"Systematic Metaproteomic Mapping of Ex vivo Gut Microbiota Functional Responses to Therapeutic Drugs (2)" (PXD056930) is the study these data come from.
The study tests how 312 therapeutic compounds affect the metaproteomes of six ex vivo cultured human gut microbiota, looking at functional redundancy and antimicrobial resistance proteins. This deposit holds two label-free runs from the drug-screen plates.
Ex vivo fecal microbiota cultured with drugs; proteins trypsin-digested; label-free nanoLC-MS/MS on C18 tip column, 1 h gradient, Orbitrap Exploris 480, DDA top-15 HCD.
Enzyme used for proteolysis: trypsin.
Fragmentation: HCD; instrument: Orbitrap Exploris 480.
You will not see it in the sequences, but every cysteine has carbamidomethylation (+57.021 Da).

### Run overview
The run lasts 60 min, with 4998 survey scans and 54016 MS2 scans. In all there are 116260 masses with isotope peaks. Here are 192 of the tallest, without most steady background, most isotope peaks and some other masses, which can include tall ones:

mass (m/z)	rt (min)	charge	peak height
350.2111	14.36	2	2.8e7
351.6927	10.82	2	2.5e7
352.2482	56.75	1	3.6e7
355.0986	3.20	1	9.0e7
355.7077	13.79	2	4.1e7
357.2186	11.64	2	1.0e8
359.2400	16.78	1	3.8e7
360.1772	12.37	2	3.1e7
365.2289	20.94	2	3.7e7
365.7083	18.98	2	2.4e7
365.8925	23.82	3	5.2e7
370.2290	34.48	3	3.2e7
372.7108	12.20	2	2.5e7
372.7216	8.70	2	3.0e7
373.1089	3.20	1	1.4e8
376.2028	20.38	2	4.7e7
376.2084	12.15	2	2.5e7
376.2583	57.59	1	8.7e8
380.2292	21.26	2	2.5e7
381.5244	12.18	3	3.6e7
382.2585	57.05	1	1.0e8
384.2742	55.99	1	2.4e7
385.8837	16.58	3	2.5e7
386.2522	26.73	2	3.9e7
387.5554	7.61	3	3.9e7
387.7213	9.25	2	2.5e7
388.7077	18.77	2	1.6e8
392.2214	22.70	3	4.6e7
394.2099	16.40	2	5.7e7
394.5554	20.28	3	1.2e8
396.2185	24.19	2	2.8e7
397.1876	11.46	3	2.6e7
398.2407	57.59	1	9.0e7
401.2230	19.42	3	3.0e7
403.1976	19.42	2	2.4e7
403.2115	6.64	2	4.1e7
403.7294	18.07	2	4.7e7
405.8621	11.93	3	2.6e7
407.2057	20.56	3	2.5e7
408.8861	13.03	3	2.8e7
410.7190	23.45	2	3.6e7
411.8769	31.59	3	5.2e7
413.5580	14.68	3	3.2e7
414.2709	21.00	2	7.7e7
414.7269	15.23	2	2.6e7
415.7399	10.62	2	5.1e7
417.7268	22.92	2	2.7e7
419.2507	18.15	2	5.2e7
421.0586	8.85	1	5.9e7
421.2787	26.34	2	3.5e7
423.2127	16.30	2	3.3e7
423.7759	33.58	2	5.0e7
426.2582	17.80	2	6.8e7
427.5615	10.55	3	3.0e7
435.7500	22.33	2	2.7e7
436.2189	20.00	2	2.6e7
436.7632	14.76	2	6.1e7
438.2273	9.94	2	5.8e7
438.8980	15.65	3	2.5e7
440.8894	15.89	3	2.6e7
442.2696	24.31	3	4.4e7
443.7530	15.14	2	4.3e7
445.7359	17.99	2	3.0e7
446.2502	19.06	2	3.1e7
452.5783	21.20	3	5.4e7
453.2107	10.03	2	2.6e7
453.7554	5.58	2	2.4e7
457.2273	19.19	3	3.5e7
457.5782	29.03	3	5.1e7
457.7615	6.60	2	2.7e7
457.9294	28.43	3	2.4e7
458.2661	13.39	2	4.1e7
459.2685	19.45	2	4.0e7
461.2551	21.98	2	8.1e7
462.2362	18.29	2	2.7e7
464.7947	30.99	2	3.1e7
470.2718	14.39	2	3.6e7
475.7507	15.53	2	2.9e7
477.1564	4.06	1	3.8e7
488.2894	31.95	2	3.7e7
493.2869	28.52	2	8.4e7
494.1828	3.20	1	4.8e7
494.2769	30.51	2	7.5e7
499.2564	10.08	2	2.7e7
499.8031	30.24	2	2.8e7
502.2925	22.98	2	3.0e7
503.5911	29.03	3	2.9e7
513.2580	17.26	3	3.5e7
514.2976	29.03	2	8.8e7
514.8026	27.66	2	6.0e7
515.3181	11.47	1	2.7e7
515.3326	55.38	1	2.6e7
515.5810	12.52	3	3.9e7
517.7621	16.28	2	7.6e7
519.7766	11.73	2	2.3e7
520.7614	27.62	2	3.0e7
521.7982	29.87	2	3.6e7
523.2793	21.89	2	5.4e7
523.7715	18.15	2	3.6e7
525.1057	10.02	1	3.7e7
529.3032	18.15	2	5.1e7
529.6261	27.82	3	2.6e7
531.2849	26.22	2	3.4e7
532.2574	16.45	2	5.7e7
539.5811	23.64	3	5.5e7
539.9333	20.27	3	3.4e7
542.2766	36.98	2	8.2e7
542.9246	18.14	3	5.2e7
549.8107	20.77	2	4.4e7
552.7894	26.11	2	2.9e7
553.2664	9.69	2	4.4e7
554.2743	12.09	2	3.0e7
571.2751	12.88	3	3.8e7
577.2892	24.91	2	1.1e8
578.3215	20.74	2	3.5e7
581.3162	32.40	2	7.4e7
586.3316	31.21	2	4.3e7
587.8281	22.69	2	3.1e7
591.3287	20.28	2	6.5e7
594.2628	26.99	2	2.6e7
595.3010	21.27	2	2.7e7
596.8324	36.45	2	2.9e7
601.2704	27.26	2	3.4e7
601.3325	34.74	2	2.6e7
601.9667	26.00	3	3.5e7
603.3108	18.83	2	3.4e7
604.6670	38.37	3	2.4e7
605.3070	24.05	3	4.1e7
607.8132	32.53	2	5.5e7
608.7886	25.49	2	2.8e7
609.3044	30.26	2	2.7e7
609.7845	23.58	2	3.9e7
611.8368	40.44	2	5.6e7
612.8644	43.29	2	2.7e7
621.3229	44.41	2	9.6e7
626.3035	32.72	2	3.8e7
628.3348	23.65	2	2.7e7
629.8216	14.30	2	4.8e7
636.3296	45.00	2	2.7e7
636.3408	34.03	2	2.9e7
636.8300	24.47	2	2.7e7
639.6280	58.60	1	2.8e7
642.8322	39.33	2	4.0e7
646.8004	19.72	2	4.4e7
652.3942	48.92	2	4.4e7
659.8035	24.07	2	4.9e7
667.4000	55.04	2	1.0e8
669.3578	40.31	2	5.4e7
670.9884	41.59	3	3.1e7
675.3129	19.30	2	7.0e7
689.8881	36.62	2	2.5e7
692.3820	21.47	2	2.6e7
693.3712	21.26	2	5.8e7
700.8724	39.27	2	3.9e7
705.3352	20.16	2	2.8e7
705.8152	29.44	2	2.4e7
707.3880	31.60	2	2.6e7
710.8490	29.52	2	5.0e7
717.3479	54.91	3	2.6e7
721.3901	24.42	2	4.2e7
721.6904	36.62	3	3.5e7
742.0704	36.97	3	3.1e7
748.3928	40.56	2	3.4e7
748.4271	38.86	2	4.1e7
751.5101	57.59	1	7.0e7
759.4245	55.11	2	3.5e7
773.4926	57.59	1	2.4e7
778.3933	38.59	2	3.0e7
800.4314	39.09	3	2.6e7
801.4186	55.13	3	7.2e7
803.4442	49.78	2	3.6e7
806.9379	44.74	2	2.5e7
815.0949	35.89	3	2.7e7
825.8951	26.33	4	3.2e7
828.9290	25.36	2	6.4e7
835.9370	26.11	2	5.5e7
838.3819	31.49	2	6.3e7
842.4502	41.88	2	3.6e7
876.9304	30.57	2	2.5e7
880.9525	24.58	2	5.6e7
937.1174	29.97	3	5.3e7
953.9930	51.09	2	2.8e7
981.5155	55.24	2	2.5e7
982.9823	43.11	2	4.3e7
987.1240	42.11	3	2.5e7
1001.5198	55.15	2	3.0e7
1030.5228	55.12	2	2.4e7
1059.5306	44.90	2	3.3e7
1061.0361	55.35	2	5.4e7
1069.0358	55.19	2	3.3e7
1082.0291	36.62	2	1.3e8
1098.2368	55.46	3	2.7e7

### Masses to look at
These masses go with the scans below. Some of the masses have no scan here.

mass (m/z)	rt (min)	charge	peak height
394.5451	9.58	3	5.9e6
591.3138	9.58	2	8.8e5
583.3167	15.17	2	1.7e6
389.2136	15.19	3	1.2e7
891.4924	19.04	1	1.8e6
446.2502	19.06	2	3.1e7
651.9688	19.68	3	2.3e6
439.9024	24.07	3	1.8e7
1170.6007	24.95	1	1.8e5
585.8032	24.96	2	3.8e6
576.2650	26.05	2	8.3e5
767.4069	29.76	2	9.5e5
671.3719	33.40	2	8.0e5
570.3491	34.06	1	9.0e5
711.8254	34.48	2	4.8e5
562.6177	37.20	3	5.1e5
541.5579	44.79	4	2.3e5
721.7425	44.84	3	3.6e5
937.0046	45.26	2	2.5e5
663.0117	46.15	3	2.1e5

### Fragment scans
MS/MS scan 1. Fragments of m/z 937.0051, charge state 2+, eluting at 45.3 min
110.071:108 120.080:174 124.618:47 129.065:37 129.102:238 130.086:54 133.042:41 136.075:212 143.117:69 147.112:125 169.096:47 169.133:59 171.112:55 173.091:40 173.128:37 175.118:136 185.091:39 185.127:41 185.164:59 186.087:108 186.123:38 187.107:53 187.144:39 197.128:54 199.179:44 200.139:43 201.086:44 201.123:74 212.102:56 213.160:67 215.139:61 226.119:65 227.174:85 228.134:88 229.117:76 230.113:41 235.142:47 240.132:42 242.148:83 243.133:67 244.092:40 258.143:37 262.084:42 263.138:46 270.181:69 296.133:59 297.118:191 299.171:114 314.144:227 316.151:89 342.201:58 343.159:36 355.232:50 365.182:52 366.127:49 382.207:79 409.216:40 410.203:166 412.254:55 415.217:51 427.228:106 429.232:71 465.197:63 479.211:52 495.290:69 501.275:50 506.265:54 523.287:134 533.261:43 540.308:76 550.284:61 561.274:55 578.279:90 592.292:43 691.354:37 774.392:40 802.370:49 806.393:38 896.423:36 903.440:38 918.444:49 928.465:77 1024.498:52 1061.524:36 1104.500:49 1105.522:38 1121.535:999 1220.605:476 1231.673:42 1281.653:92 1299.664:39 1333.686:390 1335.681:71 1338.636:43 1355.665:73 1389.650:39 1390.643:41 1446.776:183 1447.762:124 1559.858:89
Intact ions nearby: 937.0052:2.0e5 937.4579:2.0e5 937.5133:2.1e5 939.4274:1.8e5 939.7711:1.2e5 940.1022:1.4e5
Candidates, best first: unknown

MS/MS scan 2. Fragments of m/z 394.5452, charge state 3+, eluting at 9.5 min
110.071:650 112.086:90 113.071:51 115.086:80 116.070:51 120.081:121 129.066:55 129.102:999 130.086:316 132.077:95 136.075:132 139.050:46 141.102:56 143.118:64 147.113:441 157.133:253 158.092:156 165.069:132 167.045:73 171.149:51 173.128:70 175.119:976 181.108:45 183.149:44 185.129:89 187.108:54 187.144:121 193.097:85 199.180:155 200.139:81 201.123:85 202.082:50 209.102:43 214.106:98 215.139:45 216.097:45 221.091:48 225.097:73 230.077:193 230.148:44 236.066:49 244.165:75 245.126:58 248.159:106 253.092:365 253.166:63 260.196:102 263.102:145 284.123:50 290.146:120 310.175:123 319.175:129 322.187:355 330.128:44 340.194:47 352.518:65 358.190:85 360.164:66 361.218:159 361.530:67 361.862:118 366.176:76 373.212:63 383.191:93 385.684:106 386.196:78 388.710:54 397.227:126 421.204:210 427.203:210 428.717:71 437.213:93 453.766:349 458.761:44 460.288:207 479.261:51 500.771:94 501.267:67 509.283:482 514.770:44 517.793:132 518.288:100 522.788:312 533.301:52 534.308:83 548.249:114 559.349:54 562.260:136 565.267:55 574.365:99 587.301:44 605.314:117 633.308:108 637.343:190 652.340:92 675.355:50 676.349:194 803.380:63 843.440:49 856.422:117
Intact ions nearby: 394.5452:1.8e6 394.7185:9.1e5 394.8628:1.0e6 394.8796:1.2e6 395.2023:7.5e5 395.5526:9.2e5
Candidates, best first: {"M[Oxidation]QIRPLHDR": 0.99}
Annotation:
immonium H: 110.071
immonium R-NH3: 112.086
y1-NH3: 158.092
y1: 175.119
y3 2+: 214.106
y2: 290.146
y5-H2O 2+: 310.175
y5 2+: 319.175
int. LHD: 366.176
precursor-CH4SO 3+: 373.212
y6-NH3 2+: 388.710
y6 2+: 397.227
y3: 427.203
y7 2+: 453.766
y8-NH3 2+: 509.283
y8 2+: 517.793
y5: 637.343

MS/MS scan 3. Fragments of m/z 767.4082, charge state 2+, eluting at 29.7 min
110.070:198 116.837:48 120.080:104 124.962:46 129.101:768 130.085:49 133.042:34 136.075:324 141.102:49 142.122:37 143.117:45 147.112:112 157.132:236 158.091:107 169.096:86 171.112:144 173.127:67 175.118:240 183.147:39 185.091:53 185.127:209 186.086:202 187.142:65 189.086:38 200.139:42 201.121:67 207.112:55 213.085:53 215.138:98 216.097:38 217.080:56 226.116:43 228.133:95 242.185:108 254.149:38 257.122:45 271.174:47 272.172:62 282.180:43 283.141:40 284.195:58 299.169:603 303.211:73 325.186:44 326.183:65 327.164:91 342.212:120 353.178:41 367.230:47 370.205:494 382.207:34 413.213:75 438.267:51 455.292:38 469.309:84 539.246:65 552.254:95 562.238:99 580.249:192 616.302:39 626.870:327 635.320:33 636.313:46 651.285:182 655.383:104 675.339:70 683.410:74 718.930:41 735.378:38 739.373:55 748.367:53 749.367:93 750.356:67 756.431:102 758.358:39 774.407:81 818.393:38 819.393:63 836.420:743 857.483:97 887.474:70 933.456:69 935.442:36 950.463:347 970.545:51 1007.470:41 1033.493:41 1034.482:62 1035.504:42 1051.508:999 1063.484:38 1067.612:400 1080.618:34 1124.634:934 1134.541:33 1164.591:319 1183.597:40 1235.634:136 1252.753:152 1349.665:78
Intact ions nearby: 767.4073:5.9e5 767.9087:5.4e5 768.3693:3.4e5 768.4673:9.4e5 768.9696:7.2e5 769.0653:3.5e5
Candidates, best first: {"ALNAITNPSINSYR": 0.99}
Annotation:
immonium Y: 136.075
a2: 157.132
y1-NH3: 158.091
int. SI-CO: 173.127
y1: 175.118
int. PS: 185.091
b2: 185.127
int. NA: 186.086
int. IT-CO: 187.142
int. LN-CO: 200.139
int. SI: 201.121
int. IT: 215.138
int. TN: 216.097
int. LN: 228.133
a3: 271.174
b3: 299.169
a4: 342.212
b4-NH3: 353.178
b4: 370.205
y12 2+: 675.339
y6: 739.373
y7-NH3: 819.393
y7: 836.420
y8: 950.463
y9-H2O: 1033.493
y9-NH3: 1034.482
y9: 1051.508
y10: 1164.591
y11: 1235.634
y12: 1349.665

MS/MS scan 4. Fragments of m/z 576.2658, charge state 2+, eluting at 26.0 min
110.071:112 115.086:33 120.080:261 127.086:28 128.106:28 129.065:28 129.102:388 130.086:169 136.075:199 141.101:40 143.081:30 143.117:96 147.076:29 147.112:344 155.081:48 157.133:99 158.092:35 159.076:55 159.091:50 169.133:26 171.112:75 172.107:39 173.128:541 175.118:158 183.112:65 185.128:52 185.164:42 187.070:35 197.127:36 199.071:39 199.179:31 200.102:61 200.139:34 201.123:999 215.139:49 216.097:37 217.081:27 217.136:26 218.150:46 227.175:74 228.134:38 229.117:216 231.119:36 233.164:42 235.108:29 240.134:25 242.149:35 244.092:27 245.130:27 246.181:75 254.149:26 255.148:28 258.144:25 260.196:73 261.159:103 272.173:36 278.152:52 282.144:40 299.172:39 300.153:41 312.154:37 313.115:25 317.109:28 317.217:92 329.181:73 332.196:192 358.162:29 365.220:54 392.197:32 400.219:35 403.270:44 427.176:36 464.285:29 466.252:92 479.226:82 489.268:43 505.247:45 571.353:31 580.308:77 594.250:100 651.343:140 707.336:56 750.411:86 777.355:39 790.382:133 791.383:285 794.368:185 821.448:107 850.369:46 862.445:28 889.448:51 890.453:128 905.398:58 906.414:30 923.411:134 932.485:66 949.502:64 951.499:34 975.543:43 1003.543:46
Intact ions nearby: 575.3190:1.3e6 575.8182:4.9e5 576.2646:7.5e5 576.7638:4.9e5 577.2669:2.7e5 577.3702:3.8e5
Candidates, best first: {"DLESLDSNMK": 0.99}
Annotation:
y1-H2O: 129.102
y1-NH3: 130.086
y1: 147.112
a2: 201.123
b2: 229.117
y2: 278.152
int. DSN: 317.109
b3: 358.162
y3: 392.197
b4-H2O: 427.176
y4: 479.226
y5: 594.250
y6: 707.336
y7: 794.368
y8-H2O: 905.398
y8: 923.411

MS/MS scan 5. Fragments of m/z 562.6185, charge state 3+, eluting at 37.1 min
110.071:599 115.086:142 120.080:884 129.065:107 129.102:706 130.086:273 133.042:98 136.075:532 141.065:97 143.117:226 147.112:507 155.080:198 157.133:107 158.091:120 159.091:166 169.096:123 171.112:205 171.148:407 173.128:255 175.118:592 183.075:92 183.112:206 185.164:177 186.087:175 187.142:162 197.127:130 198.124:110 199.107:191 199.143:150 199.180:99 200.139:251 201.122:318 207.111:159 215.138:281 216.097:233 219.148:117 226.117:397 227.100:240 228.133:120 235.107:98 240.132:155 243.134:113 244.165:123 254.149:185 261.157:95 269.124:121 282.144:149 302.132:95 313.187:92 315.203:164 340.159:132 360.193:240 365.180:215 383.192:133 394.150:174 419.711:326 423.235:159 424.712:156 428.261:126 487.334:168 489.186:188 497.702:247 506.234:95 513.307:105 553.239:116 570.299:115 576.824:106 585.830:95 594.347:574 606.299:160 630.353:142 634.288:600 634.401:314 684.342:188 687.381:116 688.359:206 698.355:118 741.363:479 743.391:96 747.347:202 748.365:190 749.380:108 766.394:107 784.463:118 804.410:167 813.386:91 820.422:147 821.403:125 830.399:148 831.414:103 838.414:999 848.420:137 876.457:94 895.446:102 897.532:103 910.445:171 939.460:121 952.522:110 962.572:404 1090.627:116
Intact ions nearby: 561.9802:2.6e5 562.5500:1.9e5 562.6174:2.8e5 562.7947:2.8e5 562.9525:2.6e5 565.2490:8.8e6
Candidates, best first: {"SFRNEITPGNFTFR": 0.99}
Annotation:
immonium F: 120.080
y1-NH3: 158.091
y1: 175.118
a2: 207.111
b2: 235.107
int. PGN: 269.124
y7 2+: 419.711
y3: 423.235
b7 2+: 424.712
y4: 570.299
a5: 606.299
b5: 634.288
y5: 684.342
y6: 741.363
a7: 820.422
y7: 838.414
b7: 848.420
y8: 939.460

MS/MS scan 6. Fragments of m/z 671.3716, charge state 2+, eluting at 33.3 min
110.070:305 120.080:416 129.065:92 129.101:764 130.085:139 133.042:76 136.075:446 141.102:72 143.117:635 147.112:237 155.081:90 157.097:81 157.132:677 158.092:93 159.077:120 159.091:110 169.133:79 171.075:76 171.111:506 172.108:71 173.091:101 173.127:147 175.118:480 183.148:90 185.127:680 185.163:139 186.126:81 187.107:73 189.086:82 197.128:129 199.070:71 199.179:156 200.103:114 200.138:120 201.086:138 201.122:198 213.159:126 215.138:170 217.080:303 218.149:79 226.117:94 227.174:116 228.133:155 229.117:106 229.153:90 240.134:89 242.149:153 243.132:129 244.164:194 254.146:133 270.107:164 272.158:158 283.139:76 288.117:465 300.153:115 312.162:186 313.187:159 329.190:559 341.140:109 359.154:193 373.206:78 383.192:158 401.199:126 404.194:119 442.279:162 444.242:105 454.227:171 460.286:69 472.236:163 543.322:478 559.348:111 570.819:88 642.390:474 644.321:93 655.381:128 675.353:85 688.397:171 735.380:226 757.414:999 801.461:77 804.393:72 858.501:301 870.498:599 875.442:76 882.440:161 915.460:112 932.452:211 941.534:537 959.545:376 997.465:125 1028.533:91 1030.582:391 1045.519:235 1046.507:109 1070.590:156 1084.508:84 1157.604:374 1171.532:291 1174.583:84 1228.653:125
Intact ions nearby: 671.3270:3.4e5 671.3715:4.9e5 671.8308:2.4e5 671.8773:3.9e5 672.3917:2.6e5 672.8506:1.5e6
Candidates, best first: {"LASEAIDVTLPGR": 0.99}
Annotation:
a2: 157.132
y1-NH3: 158.092
y1: 175.118
b2: 185.127
a3: 244.164
b3-H2O: 254.146
int. ASE-H2O: 270.107
b3: 272.158
int. ASE: 288.117
int. AID: 300.153
y3-NH3: 312.162
y6-NH3 2+: 313.187
y3: 329.190
int. ASEA: 359.154
a4: 373.206
b4-H2O: 383.192
b4: 401.199
y4: 442.279
a5: 444.242
b5-H2O: 454.227
b5: 472.236
y5: 543.322
y6: 642.390
y7: 757.414
y8: 870.498
b9-H2O: 882.440
y9: 941.534
y10: 1070.590
y11: 1157.604
y12: 1228.653

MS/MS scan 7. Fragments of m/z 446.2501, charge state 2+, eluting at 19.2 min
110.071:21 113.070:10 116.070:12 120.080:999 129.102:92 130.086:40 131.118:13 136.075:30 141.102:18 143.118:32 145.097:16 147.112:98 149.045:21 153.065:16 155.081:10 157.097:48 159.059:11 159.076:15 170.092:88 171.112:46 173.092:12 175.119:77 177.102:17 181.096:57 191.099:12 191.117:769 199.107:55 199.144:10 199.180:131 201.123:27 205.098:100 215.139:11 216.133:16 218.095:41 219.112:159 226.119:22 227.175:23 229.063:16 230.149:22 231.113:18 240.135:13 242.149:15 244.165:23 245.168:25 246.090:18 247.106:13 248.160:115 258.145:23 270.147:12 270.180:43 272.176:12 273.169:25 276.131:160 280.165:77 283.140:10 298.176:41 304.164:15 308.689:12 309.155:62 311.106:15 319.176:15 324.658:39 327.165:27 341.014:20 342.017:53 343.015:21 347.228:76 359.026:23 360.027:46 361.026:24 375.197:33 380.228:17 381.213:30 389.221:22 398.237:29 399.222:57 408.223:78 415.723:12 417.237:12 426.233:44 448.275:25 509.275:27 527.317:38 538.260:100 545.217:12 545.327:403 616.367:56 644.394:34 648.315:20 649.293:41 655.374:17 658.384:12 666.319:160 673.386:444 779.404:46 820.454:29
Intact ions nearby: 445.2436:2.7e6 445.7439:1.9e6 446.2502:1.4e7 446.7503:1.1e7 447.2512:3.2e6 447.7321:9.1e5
Candidates, best first: {"AFGAPTVTK": 0.99}
Annotation:
immonium F: 120.080
y1-H2O: 129.102
y1-NH3: 130.086
y1: 147.112
int. PT-CO: 171.112
int. FG-CO: 177.102
int. PT-H2O: 181.096
a2: 191.117
int. PT: 199.107
int. TV: 201.123
int. FG: 205.098
b2: 219.112
int. GAP: 226.119
y2-H2O: 230.149
y2: 248.160
y5 2+: 273.169
b3: 276.131
int. PTV-H2O: 280.165
int. PTV: 298.176
y6 2+: 308.689
int. GAPT: 327.165
y3: 347.228
int. PTVT: 399.222
y4: 448.275
y5-H2O: 527.317
y5: 545.327
y6: 616.367
y7-H2O: 655.374
y7: 673.386
y8: 820.454

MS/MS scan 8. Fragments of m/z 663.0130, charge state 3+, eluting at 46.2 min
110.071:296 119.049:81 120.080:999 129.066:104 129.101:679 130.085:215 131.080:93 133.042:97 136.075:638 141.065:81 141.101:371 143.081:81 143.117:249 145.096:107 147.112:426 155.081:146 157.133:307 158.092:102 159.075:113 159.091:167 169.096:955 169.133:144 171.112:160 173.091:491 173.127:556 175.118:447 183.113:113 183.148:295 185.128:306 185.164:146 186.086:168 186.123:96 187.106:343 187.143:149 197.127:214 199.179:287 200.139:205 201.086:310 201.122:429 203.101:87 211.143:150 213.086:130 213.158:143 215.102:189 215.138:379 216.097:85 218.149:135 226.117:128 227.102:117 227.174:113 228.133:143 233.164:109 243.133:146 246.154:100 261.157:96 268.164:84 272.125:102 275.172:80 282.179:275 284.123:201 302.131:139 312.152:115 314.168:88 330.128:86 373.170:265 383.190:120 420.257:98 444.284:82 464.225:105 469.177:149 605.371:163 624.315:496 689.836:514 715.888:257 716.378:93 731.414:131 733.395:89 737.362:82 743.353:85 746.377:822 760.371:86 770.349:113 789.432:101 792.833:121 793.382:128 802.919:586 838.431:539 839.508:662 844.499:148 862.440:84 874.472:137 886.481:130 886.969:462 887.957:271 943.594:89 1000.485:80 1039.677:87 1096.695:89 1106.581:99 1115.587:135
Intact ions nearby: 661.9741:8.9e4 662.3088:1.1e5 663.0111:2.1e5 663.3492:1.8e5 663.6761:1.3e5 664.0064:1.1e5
Candidates, best first: {"VDPAILMGCRPGDLFVAR": 0.99}
Annotation:
immonium F: 120.080
immonium C(cam): 133.042
y1-NH3: 158.092
y1: 175.118
a2: 187.106
b2: 215.102
y2: 246.154
int. PAI: 282.179
int. DPA: 284.123
b3: 312.152
b4: 383.190
y5: 605.371
y11 2+: 624.315
y12 2+: 689.836
y13 2+: 746.377
y14 2+: 802.919
y15 2+: 838.431
y8: 874.472
y16 2+: 886.969

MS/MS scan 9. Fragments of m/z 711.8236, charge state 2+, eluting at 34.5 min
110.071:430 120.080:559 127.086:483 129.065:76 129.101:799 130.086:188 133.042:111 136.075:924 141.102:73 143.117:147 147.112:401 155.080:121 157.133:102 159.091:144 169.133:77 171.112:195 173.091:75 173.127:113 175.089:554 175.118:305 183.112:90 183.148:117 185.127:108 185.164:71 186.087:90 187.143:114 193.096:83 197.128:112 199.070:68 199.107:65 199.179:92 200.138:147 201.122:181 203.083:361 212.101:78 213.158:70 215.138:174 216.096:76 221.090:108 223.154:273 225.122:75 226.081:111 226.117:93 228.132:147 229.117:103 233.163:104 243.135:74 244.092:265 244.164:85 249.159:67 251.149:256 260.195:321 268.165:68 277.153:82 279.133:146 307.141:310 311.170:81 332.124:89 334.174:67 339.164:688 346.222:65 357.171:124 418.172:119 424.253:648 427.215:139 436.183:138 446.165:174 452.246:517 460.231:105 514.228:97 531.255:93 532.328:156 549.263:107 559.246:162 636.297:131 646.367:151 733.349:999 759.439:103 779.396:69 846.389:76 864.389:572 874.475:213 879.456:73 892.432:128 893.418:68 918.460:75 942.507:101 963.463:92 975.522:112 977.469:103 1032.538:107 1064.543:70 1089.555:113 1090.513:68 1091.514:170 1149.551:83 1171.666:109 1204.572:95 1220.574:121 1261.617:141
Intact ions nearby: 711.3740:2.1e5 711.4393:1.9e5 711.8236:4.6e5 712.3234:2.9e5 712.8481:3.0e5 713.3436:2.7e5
Candidates, best first: {"AMENIMPSLECK": 0.99}
Annotation:
y1-H2O: 129.101
y1-NH3: 130.086
immonium C(cam): 133.042
y1: 147.112
a2: 175.089
b2: 203.083
y2: 307.141
b3: 332.124
int. ENI-H2O: 339.164
int. ENI: 357.171
y3-H2O: 418.172
int. PSLE: 427.215
y3: 436.183
b4: 446.165
y4-H2O: 531.255
y4: 549.263
b5: 559.246
y5: 636.297
y6: 733.349
y7: 864.389
y8: 977.469
y9: 1091.514

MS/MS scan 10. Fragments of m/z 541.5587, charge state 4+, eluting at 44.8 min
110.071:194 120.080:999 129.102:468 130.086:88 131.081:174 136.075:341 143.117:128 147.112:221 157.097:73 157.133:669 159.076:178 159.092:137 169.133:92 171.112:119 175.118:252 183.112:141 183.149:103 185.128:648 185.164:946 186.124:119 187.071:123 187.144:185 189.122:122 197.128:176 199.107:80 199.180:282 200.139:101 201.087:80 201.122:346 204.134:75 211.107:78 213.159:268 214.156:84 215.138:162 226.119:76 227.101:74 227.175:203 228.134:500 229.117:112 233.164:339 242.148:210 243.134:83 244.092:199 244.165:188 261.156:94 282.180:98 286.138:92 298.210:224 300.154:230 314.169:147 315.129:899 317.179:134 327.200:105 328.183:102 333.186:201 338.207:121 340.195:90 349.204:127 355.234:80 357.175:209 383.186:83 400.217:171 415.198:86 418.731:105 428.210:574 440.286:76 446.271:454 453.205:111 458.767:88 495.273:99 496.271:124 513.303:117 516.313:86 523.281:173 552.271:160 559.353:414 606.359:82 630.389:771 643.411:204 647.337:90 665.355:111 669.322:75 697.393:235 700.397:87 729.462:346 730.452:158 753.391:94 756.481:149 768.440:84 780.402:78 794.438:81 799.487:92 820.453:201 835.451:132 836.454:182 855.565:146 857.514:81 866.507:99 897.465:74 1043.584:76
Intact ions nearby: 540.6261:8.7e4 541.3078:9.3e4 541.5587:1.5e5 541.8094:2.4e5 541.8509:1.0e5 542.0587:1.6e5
Candidates, best first: {"LVDLSHVIDKDAQVAIITGR": 0.99}
Annotation:
immonium H: 110.071
y1: 175.118
a2: 185.164
b2: 213.159
int. AII: 298.210
int. DAQ: 315.129
b3: 328.183
y3: 333.186
y4: 446.271
int. DLSH: 453.205
y5: 559.353
y6: 630.389
b6: 665.355
y13 2+: 700.397
y7: 729.462
y8: 857.514
y10: 1043.584

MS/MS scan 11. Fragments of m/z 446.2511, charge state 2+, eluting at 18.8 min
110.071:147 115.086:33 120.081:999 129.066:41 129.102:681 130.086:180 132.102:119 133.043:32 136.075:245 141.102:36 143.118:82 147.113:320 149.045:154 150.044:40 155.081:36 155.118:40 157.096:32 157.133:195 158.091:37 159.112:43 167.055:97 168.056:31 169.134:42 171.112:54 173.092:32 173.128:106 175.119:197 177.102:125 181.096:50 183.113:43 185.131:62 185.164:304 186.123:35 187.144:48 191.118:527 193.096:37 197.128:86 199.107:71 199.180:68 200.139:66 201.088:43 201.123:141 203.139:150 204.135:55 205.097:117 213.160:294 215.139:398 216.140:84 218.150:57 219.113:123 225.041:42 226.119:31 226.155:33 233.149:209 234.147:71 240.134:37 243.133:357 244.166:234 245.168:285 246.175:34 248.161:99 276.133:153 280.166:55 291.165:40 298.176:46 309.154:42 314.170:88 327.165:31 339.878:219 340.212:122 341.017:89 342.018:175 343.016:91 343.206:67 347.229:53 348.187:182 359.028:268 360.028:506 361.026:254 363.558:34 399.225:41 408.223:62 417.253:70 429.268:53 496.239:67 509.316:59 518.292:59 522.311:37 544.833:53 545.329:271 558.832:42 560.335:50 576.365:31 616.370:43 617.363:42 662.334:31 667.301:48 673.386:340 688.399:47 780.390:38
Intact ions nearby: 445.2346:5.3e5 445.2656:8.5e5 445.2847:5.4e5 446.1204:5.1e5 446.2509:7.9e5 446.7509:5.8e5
The same precursor as scan 7 and at about the same time. Shared peaks include that scan's b2, b3, y1, y2, y3, y5, y6 and y7.
Candidates, best first: {"AFGAPTVTK": 0.98}
Annotation:
immonium F: 120.081
y1-H2O: 129.102
y1-NH3: 130.086
y1: 147.113
a2: 191.118
b2: 219.113
int. GAP: 226.119
y2: 248.161
b3: 276.133
int. PTV-H2O: 280.166
int. PTV: 298.176
int. GAPT: 327.165
y3: 347.229
int. PTVT: 399.225
y5: 545.329
y6: 616.370
y7: 673.386

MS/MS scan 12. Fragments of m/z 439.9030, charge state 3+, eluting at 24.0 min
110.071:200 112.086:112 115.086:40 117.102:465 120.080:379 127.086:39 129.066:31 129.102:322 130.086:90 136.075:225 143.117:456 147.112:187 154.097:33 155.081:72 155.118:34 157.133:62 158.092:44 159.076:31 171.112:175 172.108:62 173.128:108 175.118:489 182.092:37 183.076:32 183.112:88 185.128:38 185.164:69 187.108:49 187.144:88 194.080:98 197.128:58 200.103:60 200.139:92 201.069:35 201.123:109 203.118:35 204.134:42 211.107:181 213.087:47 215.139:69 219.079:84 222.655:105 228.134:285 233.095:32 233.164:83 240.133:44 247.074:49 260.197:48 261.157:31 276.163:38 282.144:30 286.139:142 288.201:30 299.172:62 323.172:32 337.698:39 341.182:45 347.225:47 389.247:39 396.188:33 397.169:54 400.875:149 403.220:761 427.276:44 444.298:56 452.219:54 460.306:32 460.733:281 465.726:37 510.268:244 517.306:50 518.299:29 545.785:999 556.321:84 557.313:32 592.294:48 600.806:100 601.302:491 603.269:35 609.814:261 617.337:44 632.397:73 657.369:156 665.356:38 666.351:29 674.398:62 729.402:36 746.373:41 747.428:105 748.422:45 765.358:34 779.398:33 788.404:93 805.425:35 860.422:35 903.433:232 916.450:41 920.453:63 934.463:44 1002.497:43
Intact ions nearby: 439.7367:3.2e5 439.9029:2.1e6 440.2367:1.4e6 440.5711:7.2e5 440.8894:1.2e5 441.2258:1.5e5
Candidates, best first: {"VQAVDMTELRR": 0.99}
Annotation:
immonium R-NH3: 112.086
int. AV-CO: 143.117
y1-NH3: 158.092
int. AV: 171.112
int. QA-CO: 172.108
y1: 175.118
int. QA: 200.103
a2: 200.139
b2-NH3: 211.107
int. DM-CO: 219.079
y3 2+: 222.655
b2: 228.134
int. MT: 233.095
int. DM: 247.074
b3-NH3: 282.144
int. AVD: 286.139
b3: 299.172
y5 2+: 337.698
y6 2+: 403.220
y3-NH3: 427.276
y3: 444.298
y7-NH3 2+: 452.219
y7 2+: 460.733
y8 2+: 510.268
y9 2+: 545.785
y4-NH3: 556.321
y10-H2O 2+: 600.806
y10-NH3 2+: 601.302
y10 2+: 609.814
y5-NH3: 657.369
y5: 674.398
y6-NH3: 788.404
y6: 805.425
y7-NH3: 903.433
y7: 920.453
y8-NH3: 1002.497

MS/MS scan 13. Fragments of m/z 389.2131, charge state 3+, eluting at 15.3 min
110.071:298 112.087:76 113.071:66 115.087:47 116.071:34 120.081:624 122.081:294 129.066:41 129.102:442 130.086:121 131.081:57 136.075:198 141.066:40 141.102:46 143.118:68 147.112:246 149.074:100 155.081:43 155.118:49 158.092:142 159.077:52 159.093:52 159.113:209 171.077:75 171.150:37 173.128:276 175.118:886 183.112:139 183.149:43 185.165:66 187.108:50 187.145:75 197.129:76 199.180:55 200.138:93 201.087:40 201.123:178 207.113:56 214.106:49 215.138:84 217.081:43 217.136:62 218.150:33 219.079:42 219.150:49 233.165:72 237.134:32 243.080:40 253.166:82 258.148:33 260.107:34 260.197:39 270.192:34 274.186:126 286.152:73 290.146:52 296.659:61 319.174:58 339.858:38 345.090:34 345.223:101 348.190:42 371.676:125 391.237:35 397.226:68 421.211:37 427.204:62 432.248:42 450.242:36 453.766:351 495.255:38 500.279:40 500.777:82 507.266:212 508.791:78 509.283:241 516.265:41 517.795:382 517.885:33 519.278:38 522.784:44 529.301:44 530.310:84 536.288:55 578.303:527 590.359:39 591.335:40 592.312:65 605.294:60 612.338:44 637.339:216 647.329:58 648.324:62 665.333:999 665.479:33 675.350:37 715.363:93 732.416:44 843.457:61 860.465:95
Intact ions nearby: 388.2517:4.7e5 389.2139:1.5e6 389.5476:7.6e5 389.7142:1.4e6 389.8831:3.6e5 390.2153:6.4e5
Against scan 2, this peptide measures about 16.00 Da lighter. Recurring here: scan 2's y2, y3, y3 2+, y5, y5 2+, y6 2+, y7 2+ and y8 2+.
Candidates, best first: {"MQIRPLHDR": 0.99}
Annotation:
immonium H: 110.071
immonium R-NH3: 112.087
y1-NH3: 158.092
y1: 175.118
y3 2+: 214.106
b2-NH3: 243.080
b2: 260.107
y2: 290.146
y5 2+: 319.174
y6 2+: 397.226
y3: 427.204
y7 2+: 453.766
y8-H2O 2+: 508.791
y8-NH3 2+: 509.283
y8 2+: 517.795
y5: 637.339

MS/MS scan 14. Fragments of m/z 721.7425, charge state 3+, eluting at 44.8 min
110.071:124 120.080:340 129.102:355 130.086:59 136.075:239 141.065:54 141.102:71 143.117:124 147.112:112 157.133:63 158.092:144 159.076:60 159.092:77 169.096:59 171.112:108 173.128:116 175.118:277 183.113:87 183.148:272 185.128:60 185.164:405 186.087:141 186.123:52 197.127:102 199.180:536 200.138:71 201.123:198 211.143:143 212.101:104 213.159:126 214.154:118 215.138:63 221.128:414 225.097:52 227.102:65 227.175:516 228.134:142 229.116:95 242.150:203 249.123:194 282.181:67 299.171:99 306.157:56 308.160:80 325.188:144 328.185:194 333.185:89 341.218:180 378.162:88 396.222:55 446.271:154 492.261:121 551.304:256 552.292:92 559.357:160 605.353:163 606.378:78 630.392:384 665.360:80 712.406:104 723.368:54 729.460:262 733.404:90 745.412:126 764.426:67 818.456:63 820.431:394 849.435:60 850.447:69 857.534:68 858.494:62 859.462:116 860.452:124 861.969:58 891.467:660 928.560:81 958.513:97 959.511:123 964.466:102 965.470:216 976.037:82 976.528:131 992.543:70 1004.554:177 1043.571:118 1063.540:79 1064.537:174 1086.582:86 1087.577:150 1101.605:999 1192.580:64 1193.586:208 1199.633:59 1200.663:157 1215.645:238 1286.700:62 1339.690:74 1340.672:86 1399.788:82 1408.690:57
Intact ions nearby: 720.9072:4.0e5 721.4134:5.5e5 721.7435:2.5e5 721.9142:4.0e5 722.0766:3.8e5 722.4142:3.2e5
The same neutral mass as scan 10, at another charge and at about the same time. Recurring here: scan 10's y1, y3, y4, y5, y6, y7, y8 and y10.
Candidates, best first: {"LVDLSHVIDKDAQVAIITGR": 0.99}
Annotation:
immonium H: 110.071
y1-NH3: 158.092
y1: 175.118
a2: 185.164
b2: 213.159
int. AQV: 299.171
b3: 328.185
y3: 333.185
y4: 446.271
y5: 559.357
y6: 630.392
b6: 665.360
y7: 729.460
b7: 764.426
y15 2+: 818.456
y8: 857.534
b16 2+: 859.462
y16 2+: 861.969
y9: 928.560
y18 2+: 976.037
b9: 992.543
y10: 1043.571
y12: 1286.700
y13: 1399.788

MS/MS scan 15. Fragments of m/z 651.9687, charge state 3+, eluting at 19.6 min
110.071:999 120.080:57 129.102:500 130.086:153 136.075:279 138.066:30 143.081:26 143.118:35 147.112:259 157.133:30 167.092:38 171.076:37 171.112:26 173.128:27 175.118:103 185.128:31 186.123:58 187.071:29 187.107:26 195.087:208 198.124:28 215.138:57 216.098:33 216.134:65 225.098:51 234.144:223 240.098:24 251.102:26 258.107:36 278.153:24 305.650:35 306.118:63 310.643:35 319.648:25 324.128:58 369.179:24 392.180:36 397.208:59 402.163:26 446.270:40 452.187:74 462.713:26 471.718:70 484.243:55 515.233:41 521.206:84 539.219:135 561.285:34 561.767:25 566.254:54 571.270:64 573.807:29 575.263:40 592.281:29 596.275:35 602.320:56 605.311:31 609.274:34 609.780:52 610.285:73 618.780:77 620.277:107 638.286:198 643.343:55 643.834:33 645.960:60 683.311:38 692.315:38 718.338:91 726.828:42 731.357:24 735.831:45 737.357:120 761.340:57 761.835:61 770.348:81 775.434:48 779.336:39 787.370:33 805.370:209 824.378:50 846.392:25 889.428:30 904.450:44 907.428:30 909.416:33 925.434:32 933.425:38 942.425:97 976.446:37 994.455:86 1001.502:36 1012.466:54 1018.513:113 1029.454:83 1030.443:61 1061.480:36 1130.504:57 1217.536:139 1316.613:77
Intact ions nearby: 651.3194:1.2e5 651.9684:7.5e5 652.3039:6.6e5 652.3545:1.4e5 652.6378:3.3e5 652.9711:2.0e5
Candidates, best first: unidentified

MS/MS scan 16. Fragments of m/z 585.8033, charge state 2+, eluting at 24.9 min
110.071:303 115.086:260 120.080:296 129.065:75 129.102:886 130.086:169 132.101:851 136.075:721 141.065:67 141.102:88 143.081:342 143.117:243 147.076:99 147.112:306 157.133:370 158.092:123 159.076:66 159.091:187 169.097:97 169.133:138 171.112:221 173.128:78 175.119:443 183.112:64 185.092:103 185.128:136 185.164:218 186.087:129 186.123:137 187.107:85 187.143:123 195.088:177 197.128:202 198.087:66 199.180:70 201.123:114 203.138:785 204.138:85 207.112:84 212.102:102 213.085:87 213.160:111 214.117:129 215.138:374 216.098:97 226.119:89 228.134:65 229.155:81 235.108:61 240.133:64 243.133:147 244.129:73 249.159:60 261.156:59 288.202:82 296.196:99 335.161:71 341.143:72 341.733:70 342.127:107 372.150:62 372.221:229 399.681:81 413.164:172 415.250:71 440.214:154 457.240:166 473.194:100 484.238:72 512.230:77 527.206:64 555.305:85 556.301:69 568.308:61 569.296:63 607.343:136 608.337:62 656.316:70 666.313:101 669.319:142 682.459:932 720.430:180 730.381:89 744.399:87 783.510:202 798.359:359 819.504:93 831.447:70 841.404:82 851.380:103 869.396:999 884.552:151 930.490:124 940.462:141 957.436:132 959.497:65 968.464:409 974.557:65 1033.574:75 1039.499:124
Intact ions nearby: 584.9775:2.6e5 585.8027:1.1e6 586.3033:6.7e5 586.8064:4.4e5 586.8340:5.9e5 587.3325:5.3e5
Candidates, best first: {"KDVNPDEAVAI": 0.99}
Annotation:
y1: 132.101
y2-H2O: 185.128
y2: 203.138
b2-H2O: 226.119
b2: 244.129
b6 2+: 335.161
int. PDE: 342.127
b7 2+: 399.681
int. PDEA: 413.164
b4-NH3: 440.214
b4: 457.240
int. PDEAV: 512.230
b6: 669.319
b7: 798.359
a8: 841.404
b8-H2O: 851.380
b8: 869.396
b9: 968.464
b10: 1039.499

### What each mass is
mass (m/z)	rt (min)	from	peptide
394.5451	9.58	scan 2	M[Oxidation]QIRPLHDR
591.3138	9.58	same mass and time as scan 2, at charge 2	M[Oxidation]QIRPLHDR
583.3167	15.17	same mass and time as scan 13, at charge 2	MQIRPLHDR
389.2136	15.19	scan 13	MQIRPLHDR
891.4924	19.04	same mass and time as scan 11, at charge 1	AFGAPTVTK
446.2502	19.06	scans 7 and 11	AFGAPTVTK
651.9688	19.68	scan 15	not assigned
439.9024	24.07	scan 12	VQAVDMTELRR
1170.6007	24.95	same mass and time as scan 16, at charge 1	KDVNPDEAVAI
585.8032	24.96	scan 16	KDVNPDEAVAI
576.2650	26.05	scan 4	DLESLDSNMK
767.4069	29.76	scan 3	ALNAITNPSINSYR
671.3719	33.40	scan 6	LASEAIDVTLPGR
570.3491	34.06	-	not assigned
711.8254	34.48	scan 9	AMENIMPSLECK
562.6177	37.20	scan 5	SFRNEITPGNFTFR
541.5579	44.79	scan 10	LVDLSHVIDKDAQVAIITGR
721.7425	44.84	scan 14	LVDLSHVIDKDAQVAIITGR
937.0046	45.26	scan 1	not assigned
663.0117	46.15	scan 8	VDPAILMGCRPGDLFVAR